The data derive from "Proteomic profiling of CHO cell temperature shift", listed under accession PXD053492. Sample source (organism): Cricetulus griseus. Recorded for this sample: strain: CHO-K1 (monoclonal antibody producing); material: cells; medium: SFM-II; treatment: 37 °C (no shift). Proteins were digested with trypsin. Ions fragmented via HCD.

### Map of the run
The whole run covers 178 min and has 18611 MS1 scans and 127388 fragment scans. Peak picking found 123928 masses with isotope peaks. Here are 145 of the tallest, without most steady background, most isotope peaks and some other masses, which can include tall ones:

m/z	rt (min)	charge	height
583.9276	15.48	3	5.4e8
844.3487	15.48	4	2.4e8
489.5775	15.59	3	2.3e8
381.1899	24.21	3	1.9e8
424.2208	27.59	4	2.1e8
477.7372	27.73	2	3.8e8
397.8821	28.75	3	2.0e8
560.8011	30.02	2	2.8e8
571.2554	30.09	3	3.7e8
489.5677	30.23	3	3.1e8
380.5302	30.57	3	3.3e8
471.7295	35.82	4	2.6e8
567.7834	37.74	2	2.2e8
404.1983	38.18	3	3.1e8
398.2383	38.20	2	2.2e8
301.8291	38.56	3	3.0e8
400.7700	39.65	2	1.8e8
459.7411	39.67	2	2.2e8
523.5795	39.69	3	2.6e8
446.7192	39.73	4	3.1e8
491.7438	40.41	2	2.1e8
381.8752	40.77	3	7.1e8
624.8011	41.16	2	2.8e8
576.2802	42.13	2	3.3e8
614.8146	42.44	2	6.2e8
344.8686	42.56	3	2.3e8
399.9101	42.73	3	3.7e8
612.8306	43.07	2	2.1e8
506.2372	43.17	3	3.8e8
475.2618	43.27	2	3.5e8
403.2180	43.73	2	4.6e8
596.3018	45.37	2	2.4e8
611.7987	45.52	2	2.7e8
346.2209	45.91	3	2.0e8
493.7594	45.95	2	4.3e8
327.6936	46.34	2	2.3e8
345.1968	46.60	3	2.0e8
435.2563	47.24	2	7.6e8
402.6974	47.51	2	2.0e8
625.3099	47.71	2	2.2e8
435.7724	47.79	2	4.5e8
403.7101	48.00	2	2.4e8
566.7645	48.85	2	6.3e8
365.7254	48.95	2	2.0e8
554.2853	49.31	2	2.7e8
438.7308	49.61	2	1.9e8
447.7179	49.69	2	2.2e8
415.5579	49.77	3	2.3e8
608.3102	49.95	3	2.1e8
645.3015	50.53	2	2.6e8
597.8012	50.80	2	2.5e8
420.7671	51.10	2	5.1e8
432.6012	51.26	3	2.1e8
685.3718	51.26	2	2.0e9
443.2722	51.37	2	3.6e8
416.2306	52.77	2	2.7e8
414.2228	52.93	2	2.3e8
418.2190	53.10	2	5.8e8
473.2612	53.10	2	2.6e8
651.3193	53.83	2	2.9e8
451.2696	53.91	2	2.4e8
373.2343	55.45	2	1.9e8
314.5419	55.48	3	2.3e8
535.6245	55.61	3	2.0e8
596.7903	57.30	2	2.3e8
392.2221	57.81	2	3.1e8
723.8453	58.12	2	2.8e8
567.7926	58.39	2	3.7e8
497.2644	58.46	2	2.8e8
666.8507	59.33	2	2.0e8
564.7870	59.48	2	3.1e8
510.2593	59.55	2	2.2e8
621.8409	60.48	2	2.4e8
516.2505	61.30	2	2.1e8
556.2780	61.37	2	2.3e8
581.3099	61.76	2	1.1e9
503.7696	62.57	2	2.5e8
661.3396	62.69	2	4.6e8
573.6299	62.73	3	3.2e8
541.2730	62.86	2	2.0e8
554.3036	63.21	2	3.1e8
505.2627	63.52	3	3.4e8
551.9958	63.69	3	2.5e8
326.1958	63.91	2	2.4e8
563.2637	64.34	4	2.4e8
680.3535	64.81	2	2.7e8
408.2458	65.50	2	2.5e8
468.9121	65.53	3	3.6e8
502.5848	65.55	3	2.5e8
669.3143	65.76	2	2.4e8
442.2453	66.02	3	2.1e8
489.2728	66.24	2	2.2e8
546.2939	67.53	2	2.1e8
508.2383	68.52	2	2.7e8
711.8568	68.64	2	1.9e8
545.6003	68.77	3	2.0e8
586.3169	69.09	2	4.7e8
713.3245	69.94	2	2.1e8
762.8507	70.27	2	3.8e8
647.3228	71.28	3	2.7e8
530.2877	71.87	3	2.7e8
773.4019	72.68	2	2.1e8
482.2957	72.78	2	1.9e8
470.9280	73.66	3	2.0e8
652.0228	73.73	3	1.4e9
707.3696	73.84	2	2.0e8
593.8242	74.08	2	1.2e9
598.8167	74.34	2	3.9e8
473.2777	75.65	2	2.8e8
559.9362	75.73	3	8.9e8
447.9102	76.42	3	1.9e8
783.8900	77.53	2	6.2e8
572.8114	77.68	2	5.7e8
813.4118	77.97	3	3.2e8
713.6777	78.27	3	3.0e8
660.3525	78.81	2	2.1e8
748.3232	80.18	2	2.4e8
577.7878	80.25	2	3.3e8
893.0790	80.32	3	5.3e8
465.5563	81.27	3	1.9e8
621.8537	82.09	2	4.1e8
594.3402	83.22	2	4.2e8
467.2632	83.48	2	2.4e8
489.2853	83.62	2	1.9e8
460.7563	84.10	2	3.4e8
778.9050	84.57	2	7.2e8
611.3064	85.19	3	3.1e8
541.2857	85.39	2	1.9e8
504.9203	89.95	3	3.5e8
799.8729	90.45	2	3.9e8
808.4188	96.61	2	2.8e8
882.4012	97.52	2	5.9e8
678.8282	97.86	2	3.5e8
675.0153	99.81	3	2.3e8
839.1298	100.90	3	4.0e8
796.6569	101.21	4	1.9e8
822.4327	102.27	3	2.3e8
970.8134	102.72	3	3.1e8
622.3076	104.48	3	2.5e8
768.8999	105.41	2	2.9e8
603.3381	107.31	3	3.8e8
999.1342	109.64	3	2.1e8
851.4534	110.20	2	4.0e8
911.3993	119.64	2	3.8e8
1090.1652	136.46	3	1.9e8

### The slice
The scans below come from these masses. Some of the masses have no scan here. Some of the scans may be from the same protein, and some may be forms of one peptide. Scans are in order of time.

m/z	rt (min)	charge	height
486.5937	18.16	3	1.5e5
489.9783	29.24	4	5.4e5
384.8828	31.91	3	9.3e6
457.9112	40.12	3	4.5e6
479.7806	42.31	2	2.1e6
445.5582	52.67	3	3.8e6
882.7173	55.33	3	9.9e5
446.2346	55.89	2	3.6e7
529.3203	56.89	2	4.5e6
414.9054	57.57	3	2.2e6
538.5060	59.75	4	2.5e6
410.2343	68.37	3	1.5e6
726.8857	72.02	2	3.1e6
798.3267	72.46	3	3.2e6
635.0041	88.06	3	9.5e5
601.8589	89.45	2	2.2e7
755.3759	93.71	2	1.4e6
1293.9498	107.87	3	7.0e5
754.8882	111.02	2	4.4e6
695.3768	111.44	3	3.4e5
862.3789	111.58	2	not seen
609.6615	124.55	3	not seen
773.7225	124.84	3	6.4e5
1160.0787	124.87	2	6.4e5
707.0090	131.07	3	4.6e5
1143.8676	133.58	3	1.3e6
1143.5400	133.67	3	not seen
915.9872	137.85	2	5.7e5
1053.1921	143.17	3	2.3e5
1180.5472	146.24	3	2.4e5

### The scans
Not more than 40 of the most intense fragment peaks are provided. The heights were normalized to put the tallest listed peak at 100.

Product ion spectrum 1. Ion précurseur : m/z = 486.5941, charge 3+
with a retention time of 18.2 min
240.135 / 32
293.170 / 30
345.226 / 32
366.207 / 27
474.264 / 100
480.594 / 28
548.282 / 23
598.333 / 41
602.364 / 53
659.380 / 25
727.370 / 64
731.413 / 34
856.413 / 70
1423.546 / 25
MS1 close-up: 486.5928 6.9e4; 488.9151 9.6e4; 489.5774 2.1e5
Rank 1: LRQEAEEKEVAR, probability 0.90
Protein: Bromodomain-containing protein 4-like (LOC113832785, A0A9J7EYU5)
Assignments: 345.226 -> y3, 474.264 -> y4, 602.364 -> y5, 731.413 -> y6, 366.207 -> y6^2+, 598.333 -> b5, 727.370 -> b6, 856.413 -> b7, 293.170 -> y5-17^2+, 548.282 -> b9-18^2+, 480.594 -> parent-18^3+

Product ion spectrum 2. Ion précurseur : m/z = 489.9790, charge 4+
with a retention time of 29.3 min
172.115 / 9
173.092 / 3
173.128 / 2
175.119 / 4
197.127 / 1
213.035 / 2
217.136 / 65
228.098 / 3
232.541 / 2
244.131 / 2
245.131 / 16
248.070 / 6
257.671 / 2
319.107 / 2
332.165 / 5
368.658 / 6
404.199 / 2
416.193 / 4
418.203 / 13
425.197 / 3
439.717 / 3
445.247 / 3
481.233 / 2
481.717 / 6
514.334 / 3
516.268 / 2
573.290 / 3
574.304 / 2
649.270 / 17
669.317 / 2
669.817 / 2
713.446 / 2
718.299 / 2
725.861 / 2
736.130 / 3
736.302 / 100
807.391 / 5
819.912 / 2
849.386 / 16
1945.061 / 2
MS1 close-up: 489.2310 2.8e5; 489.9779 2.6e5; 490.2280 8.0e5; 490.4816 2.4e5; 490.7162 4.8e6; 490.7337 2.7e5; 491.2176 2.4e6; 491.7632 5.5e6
Rank 1: SC(cam)ASTLDSHEPEEPAAKK, probability 0.85; or anything else, probability 0.15
Protein: tRNA (adenine(58)-N(1))-methyltransferase non-catalytic subunit TRM6 (Trmt6, G3GSC9)
Assignments: 514.334 -> y5, 257.671 -> y5^2+, 172.115 -> y5^3+, 669.317 -> y12^2+, 725.861 -> y13^2+, 819.912 -> y15^2+, 248.070 -> b2, 319.107 -> b3, 669.817 -> y12^2+ isotope

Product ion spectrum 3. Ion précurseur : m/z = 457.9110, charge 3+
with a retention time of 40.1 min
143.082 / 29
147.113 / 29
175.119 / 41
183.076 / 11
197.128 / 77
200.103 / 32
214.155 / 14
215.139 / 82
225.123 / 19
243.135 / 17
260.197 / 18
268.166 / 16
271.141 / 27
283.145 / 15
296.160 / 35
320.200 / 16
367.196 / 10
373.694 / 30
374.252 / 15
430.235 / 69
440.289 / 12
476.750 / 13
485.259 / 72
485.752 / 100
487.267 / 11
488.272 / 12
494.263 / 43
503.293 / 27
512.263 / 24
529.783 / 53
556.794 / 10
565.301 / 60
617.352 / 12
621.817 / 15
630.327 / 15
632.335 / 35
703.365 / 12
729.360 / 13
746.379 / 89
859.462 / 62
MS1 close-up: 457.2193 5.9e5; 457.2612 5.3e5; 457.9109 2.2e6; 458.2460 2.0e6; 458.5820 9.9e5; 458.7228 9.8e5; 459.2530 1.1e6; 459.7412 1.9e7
Rank 1: ELAAQLNEEAKR, probability 0.99
Protein: FACT complex subunit (Supt16h, A0A8C2M120)
Assignments: 175.119 -> y1, 374.252 -> y3, 503.293 -> y4, 632.335 -> y5, 746.379 -> y6, 373.694 -> y6^2+, 859.462 -> y7, 430.235 -> y7^2+, 494.263 -> y8^2+, 529.783 -> y9^2+, 565.301 -> y10^2+, 243.135 -> b2, 485.259 -> y8-18^2+, 485.752 -> y8-17^2+, 225.123 -> b2-18, 296.160 -> b3-18, 367.196 -> b4-18, 215.139 -> a2, 143.082 -> int(AA), 200.103 -> int(AQ), 271.141 -> int(AAQ)

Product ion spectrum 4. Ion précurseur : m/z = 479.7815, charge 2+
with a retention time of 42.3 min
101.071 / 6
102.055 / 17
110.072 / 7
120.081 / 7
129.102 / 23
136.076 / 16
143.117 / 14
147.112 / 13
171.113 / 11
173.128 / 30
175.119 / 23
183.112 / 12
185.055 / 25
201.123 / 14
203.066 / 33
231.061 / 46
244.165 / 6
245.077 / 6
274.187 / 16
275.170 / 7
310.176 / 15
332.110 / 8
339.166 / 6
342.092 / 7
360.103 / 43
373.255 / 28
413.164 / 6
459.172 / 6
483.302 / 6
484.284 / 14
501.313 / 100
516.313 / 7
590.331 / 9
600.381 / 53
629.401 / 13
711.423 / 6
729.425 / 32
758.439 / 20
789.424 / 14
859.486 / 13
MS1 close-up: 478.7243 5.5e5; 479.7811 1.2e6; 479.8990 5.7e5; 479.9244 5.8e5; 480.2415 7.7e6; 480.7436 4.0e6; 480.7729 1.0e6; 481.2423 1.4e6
Rank 1: VTELLQQK, probability 0.99
Protein: CDK5 regulatory subunit associated protein 3 (Cdk5rap3, A0A8C2LKA0)
Assignments: 147.112 -> y1, 275.170 -> y2, 516.313 -> y4, 629.401 -> y5, 758.439 -> y6, 859.486 -> y7, 201.123 -> b2, 129.102 -> y1-18, 183.112 -> b2-18, 173.128 -> a2, 101.071 -> imm. Q, 102.055 -> imm. E
Further peaks fit a co-eluting peptide: DDEVQVVR, charge 2, m/z 480.24; its peaks: 175.119 -> y1, 231.061 -> b2, 274.187 -> y2, 360.103 -> b3, 373.255 -> y3, 459.172 -> b4, 501.313 -> y4, 600.381 -> y5, 729.425 -> y6

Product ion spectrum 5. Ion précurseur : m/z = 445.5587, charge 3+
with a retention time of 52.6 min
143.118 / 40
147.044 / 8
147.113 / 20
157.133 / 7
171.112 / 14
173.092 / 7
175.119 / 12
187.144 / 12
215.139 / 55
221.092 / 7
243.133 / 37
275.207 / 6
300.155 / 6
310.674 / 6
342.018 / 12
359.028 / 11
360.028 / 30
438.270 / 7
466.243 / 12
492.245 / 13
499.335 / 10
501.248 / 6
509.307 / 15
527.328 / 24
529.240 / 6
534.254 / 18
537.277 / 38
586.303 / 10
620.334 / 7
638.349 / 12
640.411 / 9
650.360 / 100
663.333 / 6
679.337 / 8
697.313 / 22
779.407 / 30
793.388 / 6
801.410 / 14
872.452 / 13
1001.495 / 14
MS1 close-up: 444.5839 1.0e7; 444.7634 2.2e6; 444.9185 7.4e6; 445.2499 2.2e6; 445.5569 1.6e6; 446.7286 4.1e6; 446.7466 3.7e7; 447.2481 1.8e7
Rank 1: YGIEAYEAYKK, probability 0.99
Protein: Ribosyldihydronicotinamide dehydrogenase [quinone] (Nqo2, G3IEG3)
Assignments: 147.113 -> y1, 275.207 -> y2, 438.270 -> y3, 509.307 -> y4, 638.349 -> y5, 801.410 -> y6, 872.452 -> y7, 1001.495 -> y8, 501.248 -> y8^2+, 586.303 -> y10^2+, 221.092 -> b2, 534.254 -> b5, 697.313 -> b6, 620.334 -> y5-18, 310.674 -> y5-18^2+, 492.245 -> y8-18^2+, 300.155 -> int(GIE)

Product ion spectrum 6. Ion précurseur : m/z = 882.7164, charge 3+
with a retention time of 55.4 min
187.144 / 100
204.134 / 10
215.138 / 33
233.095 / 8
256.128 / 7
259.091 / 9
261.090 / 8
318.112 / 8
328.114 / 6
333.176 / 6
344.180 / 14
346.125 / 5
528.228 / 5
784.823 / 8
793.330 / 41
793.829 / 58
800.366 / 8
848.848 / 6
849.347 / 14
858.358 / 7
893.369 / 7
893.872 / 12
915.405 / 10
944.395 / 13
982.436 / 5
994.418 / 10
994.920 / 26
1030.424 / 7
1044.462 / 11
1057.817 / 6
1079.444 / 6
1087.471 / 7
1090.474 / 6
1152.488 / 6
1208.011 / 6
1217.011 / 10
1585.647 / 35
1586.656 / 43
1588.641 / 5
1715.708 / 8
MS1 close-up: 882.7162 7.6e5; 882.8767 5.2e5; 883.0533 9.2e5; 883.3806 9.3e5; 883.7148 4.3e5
Rank 1: TIEESVTTAEPSNEQDDGC(cam)HLEGK, probability 0.90
Protein: non-specific serine/threonine protein kinase (Srpk2, A0A9J7JBH0)
Assignments: 204.134 -> y2, 333.176 -> y3, 800.366 -> y7, 915.405 -> y8, 1030.424 -> y9, 1585.647 -> y14, 793.330 -> y14^2+, 893.369 -> y16^2+, 994.418 -> y18^2+, 1087.471 -> y20^2+, 215.138 -> b2, 344.180 -> b3, 784.823 -> y14-17^2+, 848.848 -> y15-18^2+, 849.347 -> y15-17^2+, 187.144 -> a2, 259.091 -> int(EE), 328.114 -> int(EES-18), 346.125 -> int(EES), 793.829 -> y14^2+ isotope, 893.872 -> y16^2+ isotope, 1586.656 -> y14 isotope

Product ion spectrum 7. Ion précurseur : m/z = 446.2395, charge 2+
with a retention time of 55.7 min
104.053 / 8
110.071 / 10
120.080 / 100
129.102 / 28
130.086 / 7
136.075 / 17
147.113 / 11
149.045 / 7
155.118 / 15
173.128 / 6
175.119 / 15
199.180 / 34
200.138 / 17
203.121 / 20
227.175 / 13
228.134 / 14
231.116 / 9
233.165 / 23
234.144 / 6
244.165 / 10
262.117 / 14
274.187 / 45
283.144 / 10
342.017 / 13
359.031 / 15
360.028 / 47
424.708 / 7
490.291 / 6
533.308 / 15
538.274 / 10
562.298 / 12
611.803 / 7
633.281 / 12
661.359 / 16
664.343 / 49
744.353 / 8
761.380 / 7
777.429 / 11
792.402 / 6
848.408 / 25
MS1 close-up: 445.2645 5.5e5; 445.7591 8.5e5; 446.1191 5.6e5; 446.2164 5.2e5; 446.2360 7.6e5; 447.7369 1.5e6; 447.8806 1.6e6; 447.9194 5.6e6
Rank 1: VMVASWAK, probability 0.90
Protein: Ribosyldihydronicotinamide dehydrogenase [quinone] (Nqo2, G3IEG3)
Assignments: 147.113 -> y1, 562.298 -> y5, 661.359 -> y6, 792.402 -> y7, 231.116 -> b2, 129.102 -> y1-18, 130.086 -> y1-17, 200.138 -> y2-18, 203.121 -> a2, 104.053 -> imm. M

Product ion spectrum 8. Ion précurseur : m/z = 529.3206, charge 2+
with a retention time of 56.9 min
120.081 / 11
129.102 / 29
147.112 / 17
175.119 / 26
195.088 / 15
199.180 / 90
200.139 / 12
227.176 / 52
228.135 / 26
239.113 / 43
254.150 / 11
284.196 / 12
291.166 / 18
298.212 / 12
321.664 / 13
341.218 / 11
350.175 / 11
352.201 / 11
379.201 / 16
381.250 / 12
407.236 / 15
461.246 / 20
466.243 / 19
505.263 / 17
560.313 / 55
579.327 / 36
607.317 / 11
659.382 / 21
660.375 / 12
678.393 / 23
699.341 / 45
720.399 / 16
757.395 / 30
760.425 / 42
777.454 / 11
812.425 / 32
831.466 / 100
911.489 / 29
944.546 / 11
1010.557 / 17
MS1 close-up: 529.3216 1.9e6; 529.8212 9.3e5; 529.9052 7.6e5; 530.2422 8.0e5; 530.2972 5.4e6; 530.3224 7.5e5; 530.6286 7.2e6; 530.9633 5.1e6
Rank 1: LLATVVTGQR, probability 0.99
Protein: Bromodomain-containing protein 4-like (LOC113832785, A0A9J7EYU5)
Assignments: 175.119 -> y1, 461.246 -> y4, 560.313 -> y5, 659.382 -> y6, 760.425 -> y7, 831.466 -> y8, 944.546 -> y9, 227.176 -> b2, 298.212 -> b3, 407.236 -> y8-18^2+, 381.250 -> b4-18, 199.180 -> a2

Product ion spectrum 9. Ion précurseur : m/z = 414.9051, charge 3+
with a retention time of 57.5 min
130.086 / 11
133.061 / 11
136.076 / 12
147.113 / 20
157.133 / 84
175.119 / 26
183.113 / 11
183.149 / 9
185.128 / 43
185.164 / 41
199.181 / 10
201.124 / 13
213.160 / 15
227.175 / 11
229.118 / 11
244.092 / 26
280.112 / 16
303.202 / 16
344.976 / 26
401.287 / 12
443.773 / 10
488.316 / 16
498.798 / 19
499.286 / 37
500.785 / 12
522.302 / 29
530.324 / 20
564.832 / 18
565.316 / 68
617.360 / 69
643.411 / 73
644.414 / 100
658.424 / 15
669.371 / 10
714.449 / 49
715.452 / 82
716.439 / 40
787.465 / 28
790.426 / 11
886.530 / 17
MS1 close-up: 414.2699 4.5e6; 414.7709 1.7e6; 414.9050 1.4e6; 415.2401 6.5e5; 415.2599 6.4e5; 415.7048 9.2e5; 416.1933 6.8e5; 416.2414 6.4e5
Rank 1: LDQVEKELLR, probability 0.99
Protein: ATP synthase peripheral stalk subunit OSCP, mitochondrial (Atp5po, A0A9J7FYF9)
Assignments: 175.119 -> y1, 401.287 -> y3, 530.324 -> y4, 658.424 -> y5, 787.465 -> y6, 886.530 -> y7, 443.773 -> y7^2+, 565.316 -> y9^2+, 229.118 -> b2, 498.798 -> y8-18^2+, 499.286 -> y8-17^2+, 201.124 -> a2

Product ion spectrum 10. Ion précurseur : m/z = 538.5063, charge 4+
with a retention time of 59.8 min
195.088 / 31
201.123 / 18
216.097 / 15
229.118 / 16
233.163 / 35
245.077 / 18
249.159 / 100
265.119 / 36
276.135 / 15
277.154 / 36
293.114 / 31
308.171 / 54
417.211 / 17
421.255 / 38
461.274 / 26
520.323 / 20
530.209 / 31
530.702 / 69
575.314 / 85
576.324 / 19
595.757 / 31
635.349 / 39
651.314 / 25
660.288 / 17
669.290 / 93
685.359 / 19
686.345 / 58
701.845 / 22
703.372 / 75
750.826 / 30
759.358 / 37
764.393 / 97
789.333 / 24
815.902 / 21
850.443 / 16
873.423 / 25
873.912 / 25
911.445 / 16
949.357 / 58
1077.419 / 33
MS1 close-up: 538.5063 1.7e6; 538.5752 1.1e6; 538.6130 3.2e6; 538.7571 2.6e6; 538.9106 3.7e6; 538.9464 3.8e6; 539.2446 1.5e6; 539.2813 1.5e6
Rank 1: YEIDLDTSDHAHLEHISR, probability 0.90
Protein: ATP-dependent 6-phosphofructokinase (Pfkm, A0A061IK94)
Assignments: 701.845 -> y12^2+, 759.358 -> y13^2+, 815.902 -> y14^2+, 873.423 -> y15^2+, 293.114 -> b2, 265.119 -> a2
Further peaks fit a co-eluting peptide: GHIIVDEFQNTNVK, charge 3, m/z 538.61; its peaks: 195.088 -> b2, 308.171 -> b3, 421.255 -> b4, 461.274 -> y4, 520.323 -> b5, 575.314 -> y5, 635.349 -> b6, 703.372 -> y6, 764.393 -> b7, 850.443 -> y7

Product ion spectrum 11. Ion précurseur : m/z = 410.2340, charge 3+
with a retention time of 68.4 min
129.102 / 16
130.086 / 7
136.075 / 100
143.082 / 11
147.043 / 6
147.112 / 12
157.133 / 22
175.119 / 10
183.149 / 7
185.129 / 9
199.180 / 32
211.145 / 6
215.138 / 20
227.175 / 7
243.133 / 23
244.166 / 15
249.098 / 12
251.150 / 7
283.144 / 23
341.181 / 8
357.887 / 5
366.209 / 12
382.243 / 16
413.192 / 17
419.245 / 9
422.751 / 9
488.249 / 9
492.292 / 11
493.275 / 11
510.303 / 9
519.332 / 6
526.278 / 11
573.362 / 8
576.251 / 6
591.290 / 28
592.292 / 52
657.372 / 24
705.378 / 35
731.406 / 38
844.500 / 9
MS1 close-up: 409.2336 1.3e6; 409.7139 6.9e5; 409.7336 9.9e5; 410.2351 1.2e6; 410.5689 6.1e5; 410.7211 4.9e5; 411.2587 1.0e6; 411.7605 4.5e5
Rank 1: AAIELPDKFPK, probability 0.99
Protein: Serine/threonine-protein kinase VRK2 (Vrk2, A0A9J7J6E9)
Assignments: 147.112 -> y1, 244.166 -> y2, 519.332 -> y4, 731.406 -> y6, 366.209 -> y6^2+, 844.500 -> y7, 422.751 -> y7^2+, 143.082 -> b2, 493.275 -> b9^2+, 129.102 -> y1-18, 130.086 -> y1-17

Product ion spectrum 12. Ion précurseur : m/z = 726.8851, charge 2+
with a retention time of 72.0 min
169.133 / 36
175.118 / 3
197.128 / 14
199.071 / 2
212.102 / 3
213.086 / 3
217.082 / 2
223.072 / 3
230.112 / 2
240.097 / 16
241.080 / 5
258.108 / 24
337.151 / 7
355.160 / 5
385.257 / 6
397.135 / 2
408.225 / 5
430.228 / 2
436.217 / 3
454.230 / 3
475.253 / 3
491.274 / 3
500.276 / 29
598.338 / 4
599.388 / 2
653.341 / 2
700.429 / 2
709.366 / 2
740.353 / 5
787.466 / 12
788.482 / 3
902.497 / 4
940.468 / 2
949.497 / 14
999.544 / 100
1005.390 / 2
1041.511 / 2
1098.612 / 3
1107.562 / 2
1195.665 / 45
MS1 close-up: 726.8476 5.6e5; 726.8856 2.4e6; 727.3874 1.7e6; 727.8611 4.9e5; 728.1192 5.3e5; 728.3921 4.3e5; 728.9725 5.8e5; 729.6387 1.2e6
Rank 1: EQPVPDSTTLPLR, probability 0.99
Protein: Bromodomain-containing protein 4-like (LOC113832785, A0A9J7EYU5)
Assignments: 175.118 -> y1, 385.257 -> y3, 599.388 -> y5, 700.429 -> y6, 787.466 -> y7, 902.497 -> y8, 999.544 -> y9, 500.276 -> y9^2+, 1098.612 -> y10, 1195.665 -> y11, 598.338 -> y11^2+, 258.108 -> b2, 355.160 -> b3, 454.230 -> b4, 491.274 -> y9-18^2+, 240.097 -> b2-18, 241.080 -> b2-17, 337.151 -> b3-18, 436.217 -> b4-18, 230.112 -> a2, 169.133 -> int(PV-28), 197.128 -> int(PV), 213.086 -> int(PD)

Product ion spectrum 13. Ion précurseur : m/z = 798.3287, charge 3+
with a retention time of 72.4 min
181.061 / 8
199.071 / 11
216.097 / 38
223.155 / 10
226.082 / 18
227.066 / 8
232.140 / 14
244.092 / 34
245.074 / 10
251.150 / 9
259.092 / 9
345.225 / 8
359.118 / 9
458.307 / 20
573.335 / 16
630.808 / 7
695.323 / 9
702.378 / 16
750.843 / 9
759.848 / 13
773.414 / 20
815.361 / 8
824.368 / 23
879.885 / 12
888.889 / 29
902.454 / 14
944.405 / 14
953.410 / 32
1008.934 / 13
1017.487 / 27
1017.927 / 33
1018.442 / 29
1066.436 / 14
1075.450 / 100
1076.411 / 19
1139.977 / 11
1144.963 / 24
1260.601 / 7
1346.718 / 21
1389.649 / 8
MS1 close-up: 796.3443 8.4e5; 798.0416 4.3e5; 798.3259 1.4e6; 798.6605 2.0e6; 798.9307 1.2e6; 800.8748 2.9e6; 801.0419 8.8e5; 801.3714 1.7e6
Rank 1: NEDEEEEEEDKDEAEDLLGR, probability 0.99
Protein: FACT complex subunit (Supt16h, A0A8C2M120)
Assignments: 232.140 -> y2, 345.225 -> y3, 458.307 -> y4, 573.335 -> y5, 702.378 -> y6, 773.414 -> y7, 902.454 -> y8, 1017.487 -> y9, 1260.601 -> y11, 630.808 -> y11^2+, 1389.649 -> y12, 695.323 -> y12^2+, 759.848 -> y13^2+, 824.368 -> y14^2+, 888.889 -> y15^2+, 953.410 -> y16^2+, 1017.927 -> y17^2+, 1075.450 -> y18^2+, 1139.977 -> y19^2+, 244.092 -> b2, 359.118 -> b3, 750.843 -> y13-18^2+, 815.361 -> y14-18^2+, 879.885 -> y15-18^2+, 944.405 -> y16-18^2+, 1008.934 -> y17-18^2+, 1066.436 -> y18-18^2+, 226.082 -> b2-18, 227.066 -> b2-17, 216.097 -> a2, 245.074 -> int(ED), 259.092 -> int(EE)

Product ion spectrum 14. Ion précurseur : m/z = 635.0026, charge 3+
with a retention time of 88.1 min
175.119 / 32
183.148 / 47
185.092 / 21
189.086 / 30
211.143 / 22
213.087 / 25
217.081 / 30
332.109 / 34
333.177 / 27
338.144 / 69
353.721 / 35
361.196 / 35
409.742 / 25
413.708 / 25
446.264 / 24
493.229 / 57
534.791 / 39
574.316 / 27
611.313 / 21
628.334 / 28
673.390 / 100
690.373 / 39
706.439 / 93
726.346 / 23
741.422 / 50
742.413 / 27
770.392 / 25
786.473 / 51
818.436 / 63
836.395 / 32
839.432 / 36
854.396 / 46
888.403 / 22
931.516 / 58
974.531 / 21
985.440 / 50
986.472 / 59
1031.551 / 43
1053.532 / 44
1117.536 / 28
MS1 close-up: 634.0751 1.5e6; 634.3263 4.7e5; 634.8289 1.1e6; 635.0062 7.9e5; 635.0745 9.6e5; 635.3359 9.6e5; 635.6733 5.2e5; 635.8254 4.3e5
Rank 1: VKTDPSIMGGMIVQIGEK, probability 0.99
Protein: ATP synthase peripheral stalk subunit OSCP, mitochondrial (Atp5po, A0A9J7FYF9)
Assignments: 333.177 -> y3, 446.264 -> y4, 574.316 -> y5, 673.390 -> y6, 786.473 -> y7, 974.531 -> y9, 1031.551 -> y10, 628.334 -> b6, 741.422 -> b7, 1117.536 -> b11, 211.143 -> b2-17, 611.313 -> b6-17
Further peaks fit a co-eluting peptide: SEDVLDYGPFK, charge 2, m/z 635.30; its peaks: 217.081 -> b2, 332.109 -> b3, 726.346 -> y6, 839.432 -> y7, 1053.532 -> y9

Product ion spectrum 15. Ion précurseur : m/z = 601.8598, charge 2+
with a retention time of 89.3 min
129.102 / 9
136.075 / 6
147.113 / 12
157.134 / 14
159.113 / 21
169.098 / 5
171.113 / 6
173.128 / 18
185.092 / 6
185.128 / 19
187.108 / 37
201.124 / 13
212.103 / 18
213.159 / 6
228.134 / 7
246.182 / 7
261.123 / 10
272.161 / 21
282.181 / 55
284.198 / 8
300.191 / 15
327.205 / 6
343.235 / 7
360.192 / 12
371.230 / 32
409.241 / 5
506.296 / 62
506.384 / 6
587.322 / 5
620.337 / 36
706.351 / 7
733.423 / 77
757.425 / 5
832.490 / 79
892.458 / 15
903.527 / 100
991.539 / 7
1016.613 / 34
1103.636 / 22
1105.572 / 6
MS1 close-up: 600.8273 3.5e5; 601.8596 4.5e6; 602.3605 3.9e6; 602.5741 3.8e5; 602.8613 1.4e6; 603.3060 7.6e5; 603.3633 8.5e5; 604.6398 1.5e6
Rank 1: VSLAVLNPYVK, probability 0.99
Protein: ATP synthase peripheral stalk subunit OSCP, mitochondrial (Atp5po, A0A9J7FYF9)
Assignments: 147.113 -> y1, 246.182 -> y2, 409.241 -> y3, 506.296 -> y4, 620.337 -> y5, 733.423 -> y6, 832.490 -> y7, 903.527 -> y8, 1016.613 -> y9, 1103.636 -> y10, 187.108 -> b2, 300.191 -> b3, 371.230 -> b4, 129.102 -> y1-18, 169.098 -> b2-18, 282.181 -> b3-18, 159.113 -> a2, 343.235 -> a4, 157.134 -> int(LA-28), 171.113 -> int(AV), 173.128 -> int(SL-28), 185.128 -> int(LA), 201.124 -> int(SL), 212.103 -> int(NP), 213.159 -> int(VL), 228.134 -> int(LN), 261.123 -> int(PY), 272.161 -> int(SLA), 284.198 -> int(LAV), 360.192 -> int(PYV), 136.075 -> imm. Y

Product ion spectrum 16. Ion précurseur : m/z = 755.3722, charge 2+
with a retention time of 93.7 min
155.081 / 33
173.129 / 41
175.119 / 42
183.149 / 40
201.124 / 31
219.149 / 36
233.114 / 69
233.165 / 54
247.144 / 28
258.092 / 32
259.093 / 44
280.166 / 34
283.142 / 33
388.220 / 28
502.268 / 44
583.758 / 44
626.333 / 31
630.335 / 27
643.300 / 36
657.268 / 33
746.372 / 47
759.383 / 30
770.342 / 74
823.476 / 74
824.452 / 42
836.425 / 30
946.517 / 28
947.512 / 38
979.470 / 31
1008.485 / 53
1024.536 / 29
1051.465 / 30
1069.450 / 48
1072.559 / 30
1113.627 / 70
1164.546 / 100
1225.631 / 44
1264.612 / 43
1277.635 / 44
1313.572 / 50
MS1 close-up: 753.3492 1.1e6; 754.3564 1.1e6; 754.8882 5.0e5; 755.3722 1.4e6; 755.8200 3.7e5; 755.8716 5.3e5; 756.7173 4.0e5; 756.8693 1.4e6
Rank 1: VFFVHEGYQGLVD, probability 0.99
Protein: ATP-dependent 6-phosphofructokinase (Pfkm, A0A061IK94)
Assignments: 233.114 -> y2, 247.144 -> b2, 630.335 -> b5, 759.383 -> b6, 979.470 -> b8, 1164.546 -> b10, 1277.635 -> b11, 219.149 -> a2, 746.372 -> parent-18^2+

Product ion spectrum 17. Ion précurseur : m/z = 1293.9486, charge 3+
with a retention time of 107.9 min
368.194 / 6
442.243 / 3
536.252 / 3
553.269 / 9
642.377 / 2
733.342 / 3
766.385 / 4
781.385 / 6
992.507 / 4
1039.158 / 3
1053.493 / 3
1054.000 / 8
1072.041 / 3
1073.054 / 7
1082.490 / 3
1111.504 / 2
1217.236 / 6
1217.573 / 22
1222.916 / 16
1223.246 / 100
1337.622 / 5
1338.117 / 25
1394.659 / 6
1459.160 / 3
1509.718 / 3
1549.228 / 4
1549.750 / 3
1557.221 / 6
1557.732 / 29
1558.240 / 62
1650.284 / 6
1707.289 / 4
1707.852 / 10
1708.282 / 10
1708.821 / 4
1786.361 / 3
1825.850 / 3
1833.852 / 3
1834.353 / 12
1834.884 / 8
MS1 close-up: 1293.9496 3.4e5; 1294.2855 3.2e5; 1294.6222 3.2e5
Rank 1: NVPGVNGQPTQLPN(deam)EIDAAC(cam)PLERPEWDFTTEAGR, probability 0.30; or anything else, probability 0.70
Protein: Bromodomain-containing protein 4-like (LOC113832785, A0A9J7EYU5), if the peptide is right
Assignments: 781.385 -> y7, 1082.490 -> y9, 1053.493 -> y18^2+, 1338.117 -> y23^2+, 1394.659 -> y24^2+, 1557.732 -> y27^2+, 1650.284 -> y29^2+, 1707.289 -> y30^2+, 1833.852 -> y33^2+, 1222.916 -> y33^3+, 368.194 -> b4, 766.385 -> b8, 1549.228 -> y27-17^2+, 1054.000 -> y18^2+ isotope, 1558.240 -> y27^2+ isotope, 1834.353 -> y33^2+ isotope

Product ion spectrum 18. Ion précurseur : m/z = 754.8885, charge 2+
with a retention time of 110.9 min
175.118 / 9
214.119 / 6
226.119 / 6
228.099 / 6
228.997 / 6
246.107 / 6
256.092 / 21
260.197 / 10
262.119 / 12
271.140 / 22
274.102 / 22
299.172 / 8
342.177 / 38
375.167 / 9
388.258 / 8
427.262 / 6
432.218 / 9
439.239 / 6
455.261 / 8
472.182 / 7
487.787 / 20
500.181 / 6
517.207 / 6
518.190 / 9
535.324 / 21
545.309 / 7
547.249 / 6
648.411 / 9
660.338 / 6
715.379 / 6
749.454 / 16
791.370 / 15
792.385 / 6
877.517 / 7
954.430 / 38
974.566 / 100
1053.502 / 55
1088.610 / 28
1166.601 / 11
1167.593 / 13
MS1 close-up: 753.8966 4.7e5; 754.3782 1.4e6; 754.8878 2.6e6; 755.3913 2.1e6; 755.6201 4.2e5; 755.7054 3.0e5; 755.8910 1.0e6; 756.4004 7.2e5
Rank 1: DGTFNPQTIFQIK, probability 0.99
Protein: Bromodomain-containing protein 4-like (LOC113832785, A0A9J7EYU5)
Assignments: 260.197 -> y2, 388.258 -> y3, 535.324 -> y4, 648.411 -> y5, 749.454 -> y6, 877.517 -> y7, 974.566 -> y8, 487.787 -> y8^2+, 1088.610 -> y9, 274.102 -> b3, 256.092 -> b3-18, 517.207 -> b5-18, 518.190 -> b5-17, 246.107 -> a3, 226.119 -> int(PQ), 262.119 -> int(FN), 715.379 -> int(PQTIFQ)

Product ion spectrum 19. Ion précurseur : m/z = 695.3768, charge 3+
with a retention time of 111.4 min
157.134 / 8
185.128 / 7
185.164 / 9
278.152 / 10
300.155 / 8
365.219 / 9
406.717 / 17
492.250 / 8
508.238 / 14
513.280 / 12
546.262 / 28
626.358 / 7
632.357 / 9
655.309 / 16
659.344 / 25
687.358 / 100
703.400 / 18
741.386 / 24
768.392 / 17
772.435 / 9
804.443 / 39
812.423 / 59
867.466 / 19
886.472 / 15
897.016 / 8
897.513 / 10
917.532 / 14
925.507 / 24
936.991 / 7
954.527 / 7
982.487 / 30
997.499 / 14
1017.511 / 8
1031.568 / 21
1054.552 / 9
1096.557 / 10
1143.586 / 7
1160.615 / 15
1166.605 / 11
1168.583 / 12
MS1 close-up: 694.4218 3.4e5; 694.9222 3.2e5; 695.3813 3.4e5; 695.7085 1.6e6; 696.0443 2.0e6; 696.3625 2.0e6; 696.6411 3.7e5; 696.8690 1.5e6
Rank 1: EKLSPLTANLMNLLAENGR, probability 0.90
Protein: ATP synthase peripheral stalk subunit OSCP, mitochondrial (Atp5po, A0A9J7FYF9)
Assignments: 546.262 -> y5, 659.344 -> y6, 772.435 -> y7, 886.472 -> y8, 1017.511 -> y9, 954.527 -> b9
Further peaks fit a co-eluting peptide: GRDAILDALENLTADELKK, charge 3, m/z 695.71; its peaks: 513.280 -> b5, 626.358 -> b6, 632.357 -> y5, 703.400 -> y6, 741.386 -> b7, 804.443 -> y7, 812.423 -> b8, 917.532 -> y8, 925.507 -> b9, 1031.568 -> y9, 1054.552 -> b10, 1160.615 -> y10

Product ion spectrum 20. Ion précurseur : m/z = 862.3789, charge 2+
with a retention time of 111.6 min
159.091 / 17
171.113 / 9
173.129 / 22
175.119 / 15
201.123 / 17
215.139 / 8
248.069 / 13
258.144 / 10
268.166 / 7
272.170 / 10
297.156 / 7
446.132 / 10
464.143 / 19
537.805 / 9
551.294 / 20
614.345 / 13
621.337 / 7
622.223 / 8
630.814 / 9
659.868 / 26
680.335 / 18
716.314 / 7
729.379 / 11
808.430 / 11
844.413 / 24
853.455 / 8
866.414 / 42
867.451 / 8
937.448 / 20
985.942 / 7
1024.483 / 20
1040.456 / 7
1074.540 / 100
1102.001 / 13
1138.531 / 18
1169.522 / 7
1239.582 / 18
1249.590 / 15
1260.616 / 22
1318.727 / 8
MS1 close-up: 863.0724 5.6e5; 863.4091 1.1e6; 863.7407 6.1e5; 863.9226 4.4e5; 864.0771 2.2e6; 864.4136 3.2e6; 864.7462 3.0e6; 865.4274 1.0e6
Rank 1: C(cam)SSEWPTFDVGWPR, probability 0.99
Protein: Bromodomain-containing protein 4-like (LOC113832785, A0A9J7EYU5)
Assignments: 175.119 -> y1, 272.170 -> y2, 614.345 -> y5, 729.379 -> y6, 1074.540 -> y9, 1260.616 -> y10, 630.814 -> y10^2+, 248.069 -> b2, 464.143 -> b4, 446.132 -> b4-18, 159.091 -> imm. W

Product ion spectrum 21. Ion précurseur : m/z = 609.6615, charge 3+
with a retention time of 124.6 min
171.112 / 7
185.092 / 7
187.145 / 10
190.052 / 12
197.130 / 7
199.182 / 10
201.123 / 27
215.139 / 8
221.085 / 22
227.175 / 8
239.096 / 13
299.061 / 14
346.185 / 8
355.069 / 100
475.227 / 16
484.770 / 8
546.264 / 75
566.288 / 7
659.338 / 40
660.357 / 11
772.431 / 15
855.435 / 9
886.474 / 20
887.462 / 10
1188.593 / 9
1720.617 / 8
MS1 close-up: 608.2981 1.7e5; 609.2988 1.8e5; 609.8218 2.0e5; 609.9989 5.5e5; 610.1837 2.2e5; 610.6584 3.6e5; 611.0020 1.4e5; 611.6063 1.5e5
Against scan 19, this peptide measures about 257.15 Da lighter. Recurring here: scan 19's y5, y7 and y8.
Rank 1: LSPLTANLMNLLAENGR, probability 0.90
Protein: ATP synthase peripheral stalk subunit OSCP, mitochondrial (Atp5po, A0A9J7FYF9)
Assignments: 346.185 -> y3, 475.227 -> y4, 546.264 -> y5, 772.431 -> y7, 886.474 -> y8, 201.123 -> b2, 185.092 -> int(SP), 187.145 -> int(LT-28), 197.130 -> int(LT-18), 199.182 -> int(LL-28), 215.139 -> int(LT), 227.175 -> int(LL)

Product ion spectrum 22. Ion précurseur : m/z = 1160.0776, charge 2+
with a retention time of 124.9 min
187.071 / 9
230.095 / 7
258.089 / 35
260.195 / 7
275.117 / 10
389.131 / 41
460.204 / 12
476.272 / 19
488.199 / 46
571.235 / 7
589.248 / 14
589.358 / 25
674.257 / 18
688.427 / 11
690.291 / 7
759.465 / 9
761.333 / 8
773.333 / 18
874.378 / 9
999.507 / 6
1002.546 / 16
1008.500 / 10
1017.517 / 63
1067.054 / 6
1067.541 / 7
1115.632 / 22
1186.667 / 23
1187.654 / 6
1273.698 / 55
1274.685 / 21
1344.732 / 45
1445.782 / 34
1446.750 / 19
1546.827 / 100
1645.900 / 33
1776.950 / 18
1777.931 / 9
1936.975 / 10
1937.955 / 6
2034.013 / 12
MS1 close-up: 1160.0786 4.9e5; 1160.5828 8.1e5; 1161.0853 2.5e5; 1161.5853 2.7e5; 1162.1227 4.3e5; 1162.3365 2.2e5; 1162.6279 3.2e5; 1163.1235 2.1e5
Rank 1: GEVPC(cam)MVTTASALNEAVLSELK, probability 0.99
Protein: ATP synthase peripheral stalk subunit OSCP, mitochondrial (Atp5po, A0A9J7FYF9)
Assignments: 260.195 -> y2, 476.272 -> y4, 589.358 -> y5, 688.427 -> y6, 759.465 -> y7, 1002.546 -> y9, 1115.632 -> y10, 1186.667 -> y11, 1273.698 -> y12, 1344.732 -> y13, 1445.782 -> y14, 1546.827 -> y15, 1645.900 -> y16, 1776.950 -> y17, 1936.975 -> y18, 2034.013 -> y19, 1017.517 -> y19^2+, 1067.054 -> y20^2+, 187.071 -> b2, 674.257 -> b6, 773.333 -> b7, 874.378 -> b8, 1008.500 -> y19-18^2+, 230.095 -> int(PC(cam)-28), 258.089 -> int(PC(cam)), 389.131 -> int(PC(cam)M), 488.199 -> int(VPC(cam)M), 589.248 -> int(PC(cam)MVT), 690.291 -> int(PC(cam)MVTT)

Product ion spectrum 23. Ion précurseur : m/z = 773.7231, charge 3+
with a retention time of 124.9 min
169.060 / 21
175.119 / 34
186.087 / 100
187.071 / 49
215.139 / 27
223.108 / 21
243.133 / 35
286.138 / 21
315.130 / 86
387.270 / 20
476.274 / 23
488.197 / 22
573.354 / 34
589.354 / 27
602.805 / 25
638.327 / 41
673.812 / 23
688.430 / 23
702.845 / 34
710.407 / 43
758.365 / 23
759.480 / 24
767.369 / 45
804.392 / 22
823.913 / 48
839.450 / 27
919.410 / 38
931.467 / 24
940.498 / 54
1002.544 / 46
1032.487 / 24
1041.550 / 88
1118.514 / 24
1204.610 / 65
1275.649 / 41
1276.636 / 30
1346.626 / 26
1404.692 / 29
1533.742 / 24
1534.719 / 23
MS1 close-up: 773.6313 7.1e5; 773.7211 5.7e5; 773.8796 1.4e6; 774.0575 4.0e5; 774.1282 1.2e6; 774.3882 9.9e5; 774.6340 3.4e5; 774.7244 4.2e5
The same neutral mass as scan 22, at another charge and at about the same time. The peaks in common include scan 22's b2, y4, y5, y6 and y9.
Rank 1: GEVPC(cam)MVTTASALNEAVLSELK, probability 0.90
Protein: ATP synthase peripheral stalk subunit OSCP, mitochondrial (Atp5po, A0A9J7FYF9)
Assignments: 476.274 -> y4, 589.354 -> y5, 688.430 -> y6, 1002.544 -> y9, 187.071 -> b2, 286.138 -> b3, 169.060 -> b2-18
Further peaks fit a co-eluting peptide: NAEIGNKDFELDVLEEAYTTEHWLVR, charge 4, m/z 773.63; its peaks: 175.119 -> y1, 186.087 -> b2, 315.130 -> b3, 387.270 -> y3, 573.354 -> y4, 710.407 -> y5, 839.450 -> y6, 940.498 -> y7, 1041.550 -> y8, 1118.514 -> b10, 1204.610 -> y9, 1275.649 -> y10, 1346.626 -> b12, 1404.692 -> y11

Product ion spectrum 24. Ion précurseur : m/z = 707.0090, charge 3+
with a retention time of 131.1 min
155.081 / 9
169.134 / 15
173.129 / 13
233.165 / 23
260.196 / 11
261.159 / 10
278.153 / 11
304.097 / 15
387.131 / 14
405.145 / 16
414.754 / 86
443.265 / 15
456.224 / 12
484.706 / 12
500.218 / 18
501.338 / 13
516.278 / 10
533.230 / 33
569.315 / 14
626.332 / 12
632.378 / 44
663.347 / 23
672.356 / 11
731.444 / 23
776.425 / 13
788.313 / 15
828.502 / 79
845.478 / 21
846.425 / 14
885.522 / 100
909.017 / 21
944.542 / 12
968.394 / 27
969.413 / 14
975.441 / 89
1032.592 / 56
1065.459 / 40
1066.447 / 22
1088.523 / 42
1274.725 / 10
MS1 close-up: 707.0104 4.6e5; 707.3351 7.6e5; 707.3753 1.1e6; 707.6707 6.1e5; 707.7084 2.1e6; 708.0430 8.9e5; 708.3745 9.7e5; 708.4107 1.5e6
Rank 1: no confident match

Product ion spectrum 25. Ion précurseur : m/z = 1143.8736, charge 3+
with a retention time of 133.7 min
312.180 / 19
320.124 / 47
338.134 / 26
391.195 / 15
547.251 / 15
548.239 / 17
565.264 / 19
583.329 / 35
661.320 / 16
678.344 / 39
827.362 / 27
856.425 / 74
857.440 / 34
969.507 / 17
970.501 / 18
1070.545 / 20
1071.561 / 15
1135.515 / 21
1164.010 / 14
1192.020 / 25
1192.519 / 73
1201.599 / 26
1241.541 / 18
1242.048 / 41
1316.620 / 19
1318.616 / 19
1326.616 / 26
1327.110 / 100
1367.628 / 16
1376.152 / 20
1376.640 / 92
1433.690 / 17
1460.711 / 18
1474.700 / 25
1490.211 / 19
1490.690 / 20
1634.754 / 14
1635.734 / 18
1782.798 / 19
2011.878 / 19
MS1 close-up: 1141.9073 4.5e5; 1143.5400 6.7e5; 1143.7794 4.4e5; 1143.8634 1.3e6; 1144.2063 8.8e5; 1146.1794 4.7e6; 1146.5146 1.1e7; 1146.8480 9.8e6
Rank 1: SSYLNIVGLVGSIDN(deam)DFC(cam)GTDMTIGTDSALHR, probability 0.85; or anything else, probability 0.15
Protein: ATP-dependent 6-phosphofructokinase (Pfkm, A0A061IK94)
Assignments: 312.180 -> y2, 583.329 -> y5, 856.425 -> y8, 969.507 -> y9, 1070.545 -> y10, 1201.599 -> y11, 1316.620 -> y12, 1474.700 -> y14, 1634.754 -> y15, 2011.878 -> y18, 1164.010 -> y21^2+, 1192.519 -> y22^2+, 1242.048 -> y23^2+, 1327.110 -> y25^2+, 1376.640 -> y26^2+, 1490.211 -> y28^2+, 338.134 -> b3, 565.264 -> b5, 678.344 -> b6, 391.195 -> y7-18^2+, 1367.628 -> y26-18^2+, 320.124 -> b3-18, 547.251 -> b5-18, 548.239 -> b5-17, 661.320 -> b6-17

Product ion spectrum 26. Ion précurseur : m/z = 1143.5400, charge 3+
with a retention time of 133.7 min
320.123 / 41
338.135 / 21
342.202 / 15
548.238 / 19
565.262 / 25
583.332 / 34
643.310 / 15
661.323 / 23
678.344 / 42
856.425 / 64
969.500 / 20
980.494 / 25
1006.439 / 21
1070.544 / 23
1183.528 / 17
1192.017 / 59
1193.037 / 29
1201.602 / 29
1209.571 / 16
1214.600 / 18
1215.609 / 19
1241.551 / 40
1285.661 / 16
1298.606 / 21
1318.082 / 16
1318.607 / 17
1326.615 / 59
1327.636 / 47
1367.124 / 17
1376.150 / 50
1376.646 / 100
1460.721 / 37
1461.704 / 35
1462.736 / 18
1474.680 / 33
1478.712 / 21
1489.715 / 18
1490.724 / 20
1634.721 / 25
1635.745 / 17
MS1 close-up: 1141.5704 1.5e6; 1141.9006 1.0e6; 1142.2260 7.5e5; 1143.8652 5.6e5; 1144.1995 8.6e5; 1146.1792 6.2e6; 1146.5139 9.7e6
Compared with scan 25, the neutral mass is about 1.00 Da lighter. Shared peaks include that scan's b6, y5, y8, y9, y10, y11, y14 and y15. Shifted by that mass, divided by the ion's charge: scan 25's y22^2+ to 1192.017, y23^2+ to 1241.551, y25^2+ to 1326.615, y26^2+ to 1376.150, y28^2+ to 1489.715.
Rank 1: SSYLNIVGLVGSIDNDFC(cam)GTDMTIGTDSALHR, probability 0.90
Protein: ATP-dependent 6-phosphofructokinase (Pfkm, A0A061IK94)
Assignments: 583.332 -> y5, 856.425 -> y8, 969.500 -> y9, 1070.544 -> y10, 1201.602 -> y11, 1474.680 -> y14, 1634.721 -> y15, 1192.017 -> y22^2+, 1241.551 -> y23^2+, 1326.615 -> y25^2+, 1376.150 -> y26^2+, 1489.715 -> y28^2+, 338.135 -> b3, 565.262 -> b5, 678.344 -> b6, 1298.606 -> y12-18, 1318.082 -> y25-17^2+, 1367.124 -> y26-18^2+, 320.123 -> b3-18, 548.238 -> b5-17, 661.323 -> b6-17, 1376.646 -> y26^2+ isotope

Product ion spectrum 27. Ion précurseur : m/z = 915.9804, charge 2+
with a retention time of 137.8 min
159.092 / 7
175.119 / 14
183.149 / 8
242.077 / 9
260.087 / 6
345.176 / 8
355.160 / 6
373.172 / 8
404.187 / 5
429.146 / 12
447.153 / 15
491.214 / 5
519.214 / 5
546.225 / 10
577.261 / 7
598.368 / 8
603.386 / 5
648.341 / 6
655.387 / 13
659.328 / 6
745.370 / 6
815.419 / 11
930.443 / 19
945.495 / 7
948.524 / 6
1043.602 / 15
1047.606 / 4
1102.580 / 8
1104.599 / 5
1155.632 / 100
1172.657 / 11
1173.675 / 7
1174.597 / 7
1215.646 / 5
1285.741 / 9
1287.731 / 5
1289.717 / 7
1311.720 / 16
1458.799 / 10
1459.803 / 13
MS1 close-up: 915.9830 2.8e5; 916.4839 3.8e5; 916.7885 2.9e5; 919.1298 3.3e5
Rank 1: DSGIFGVPLTVLLDNDR, probability 0.99
Protein: Rho GTPase activating protein 28 (Arhgap28, A0A8C2LHM4)
Assignments: 175.119 -> y1, 404.187 -> y3, 519.214 -> y4, 945.495 -> y8, 1155.632 -> y10, 1311.720 -> y12, 1458.799 -> y13, 260.087 -> b3, 373.172 -> b4, 577.261 -> b6, 242.077 -> b3-18, 355.160 -> b4-18, 345.176 -> a4, 1459.803 -> y13 isotope

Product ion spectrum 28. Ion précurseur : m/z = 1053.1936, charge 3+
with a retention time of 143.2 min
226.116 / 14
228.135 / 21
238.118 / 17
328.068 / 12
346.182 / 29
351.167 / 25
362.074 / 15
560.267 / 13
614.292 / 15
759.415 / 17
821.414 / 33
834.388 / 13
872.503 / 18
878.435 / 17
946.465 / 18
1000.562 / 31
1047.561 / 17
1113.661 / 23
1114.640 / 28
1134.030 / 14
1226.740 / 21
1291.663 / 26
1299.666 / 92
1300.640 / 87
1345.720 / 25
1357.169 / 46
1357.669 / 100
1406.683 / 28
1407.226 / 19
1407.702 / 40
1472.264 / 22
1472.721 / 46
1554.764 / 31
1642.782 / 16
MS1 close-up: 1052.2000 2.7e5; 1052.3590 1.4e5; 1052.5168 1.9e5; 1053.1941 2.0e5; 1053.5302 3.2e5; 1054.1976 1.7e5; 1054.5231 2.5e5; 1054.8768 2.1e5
Rank 1: TLMVDPTQEVQENYNFLLQLQEELLK and a sodium ion in place of a proton (+21.982 Da), position not fixed by the fragments, probability 0.40; or anything else, probability 0.60
Protein: FACT complex subunit (Supt16h, A0A8C2M120), if the peptide is right
Assignments: 759.415 -> y6, 872.503 -> y7, 1000.562 -> y8, 1113.661 -> y9, 1226.740 -> y10, 1299.666 -> y21^2+, 1357.169 -> y22^2+, 1406.683 -> y23^2+, 346.182 -> b3, 560.267 -> b5, 1357.669 -> y22^2+ isotope

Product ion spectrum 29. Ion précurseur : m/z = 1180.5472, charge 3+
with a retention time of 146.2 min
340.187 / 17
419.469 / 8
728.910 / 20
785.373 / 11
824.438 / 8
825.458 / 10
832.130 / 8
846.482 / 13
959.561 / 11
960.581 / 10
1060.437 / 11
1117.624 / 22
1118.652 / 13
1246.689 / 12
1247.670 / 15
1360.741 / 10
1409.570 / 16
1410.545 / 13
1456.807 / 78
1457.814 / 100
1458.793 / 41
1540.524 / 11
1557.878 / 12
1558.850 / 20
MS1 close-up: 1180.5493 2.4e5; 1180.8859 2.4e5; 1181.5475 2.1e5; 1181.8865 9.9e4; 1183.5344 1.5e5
Rank 1: IEEGENLDC(cam)SFDMEAELTPLESAINVLEMIK, probability 0.90
Protein: Telomeric repeat-binding factor 2 (Terf2, A0A9J7FJP0)
Assignments: 846.482 -> y7, 959.561 -> y8, 1117.624 -> y10, 1246.689 -> y11, 1456.807 -> y13, 728.910 -> y13^2+, 1557.878 -> y14, 785.373 -> b7, 1060.437 -> b9, 1409.570 -> b12, 340.187 -> int(PLE), 1457.814 -> y13 isotope

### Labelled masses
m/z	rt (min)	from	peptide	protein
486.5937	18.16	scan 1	LRQEAEEKEVAR	Bromodomain-containing protein 4-like (A0A9J7EYU5)
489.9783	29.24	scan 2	SC(cam)ASTLDSHEPEEPAAKK	Trmt6
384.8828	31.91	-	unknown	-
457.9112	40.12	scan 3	ELAAQLNEEAKR	Supt16h
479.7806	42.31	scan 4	VTELLQQK	Cdk5rap3
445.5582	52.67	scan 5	YGIEAYEAYKK	Nqo2
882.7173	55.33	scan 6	TIEESVTTAEPSNEQDDGC(cam)HLEGK	Srpk2
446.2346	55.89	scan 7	VMVASWAK	Nqo2
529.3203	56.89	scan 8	LLATVVTGQR	Bromodomain-containing protein 4-like (A0A9J7EYU5)
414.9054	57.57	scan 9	LDQVEKELLR	Atp5po
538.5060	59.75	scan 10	YEIDLDTSDHAHLEHISR	Pfkm
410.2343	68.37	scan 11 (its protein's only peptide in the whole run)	AAIELPDKFPK	Vrk2 (rests on one peptide)
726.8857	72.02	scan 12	EQPVPDSTTLPLR	Bromodomain-containing protein 4-like (A0A9J7EYU5)
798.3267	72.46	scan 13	NEDEEEEEEDKDEAEDLLGR	Supt16h
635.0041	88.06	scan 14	VKTDPSIMGGMIVQIGEK	Atp5po
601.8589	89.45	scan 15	VSLAVLNPYVK	Atp5po
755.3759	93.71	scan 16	VFFVHEGYQGLVD	Pfkm
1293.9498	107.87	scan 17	NVPGVNGQPTQLPN(deam)EIDAAC(cam)PLERPEWDFTTEAGR (only a guess)	Bromodomain-containing protein 4-like (A0A9J7EYU5), if the peptide is right
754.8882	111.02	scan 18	DGTFNPQTIFQIK	Bromodomain-containing protein 4-like (A0A9J7EYU5)
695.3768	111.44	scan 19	EKLSPLTANLMNLLAENGR	Atp5po
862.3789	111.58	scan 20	C(cam)SSEWPTFDVGWPR	Bromodomain-containing protein 4-like (A0A9J7EYU5)
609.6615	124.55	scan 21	LSPLTANLMNLLAENGR	Atp5po
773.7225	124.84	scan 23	GEVPC(cam)MVTTASALNEAVLSELK	Atp5po
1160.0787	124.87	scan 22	GEVPC(cam)MVTTASALNEAVLSELK	Atp5po
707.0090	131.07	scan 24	unknown	-
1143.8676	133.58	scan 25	SSYLNIVGLVGSIDN(deam)DFC(cam)GTDMTIGTDSALHR	Pfkm
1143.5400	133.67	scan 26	SSYLNIVGLVGSIDNDFC(cam)GTDMTIGTDSALHR	Pfkm
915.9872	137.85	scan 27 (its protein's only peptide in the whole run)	DSGIFGVPLTVLLDNDR	Arhgap28 (rests on one peptide)
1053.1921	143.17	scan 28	TLMVDPTQEVQENYNFLLQLQEELLK with a sodium ion in place of a proton (+21.982 Da) (unlocalised) (only a guess)	Supt16h, if the peptide is right
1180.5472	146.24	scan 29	IEEGENLDC(cam)SFDMEAELTPLESAINVLEMIK	Terf2

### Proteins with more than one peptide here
- Scans 1, 8, 12, 18 and 20: 5 peptides of Bromodomain-containing protein 4-like (LOC113832785, A0A9J7EYU5). These scans cover residues 110-136, 284-296, 533-544 and 555-564 of its 616 residues. Scan 17 may belong here too.
- Scans 3 and 13: 2 peptides of FACT complex subunit (Supt16h, A0A8C2M120). These scans cover residues 434-453 and 480-491 of its 1047 residues. Scan 28 may belong here too.
- Scans 5 and 7: 2 peptides of Ribosyldihydronicotinamide dehydrogenase [quinone] (Nqo2, G3IEG3). These scans cover residues 68-78 and 203-210 of its 231 residues.
- Scans 9, 14, 15, 19, 21, 22 and 23: 6 peptides of ATP synthase peripheral stalk subunit OSCP, mitochondrial (Atp5po, A0A9J7FYF9). These scans cover residues 98-107, 117-127, 142-160, 180-201 and 218-235 of its 256 residues.
- Scans 10, 16, 25 and 26: 3 peptides of ATP-dependent 6-phosphofructokinase (Pfkm, A0A061IK94). These scans cover residues 119-131, 224-255 and 826-843 of its 851 residues.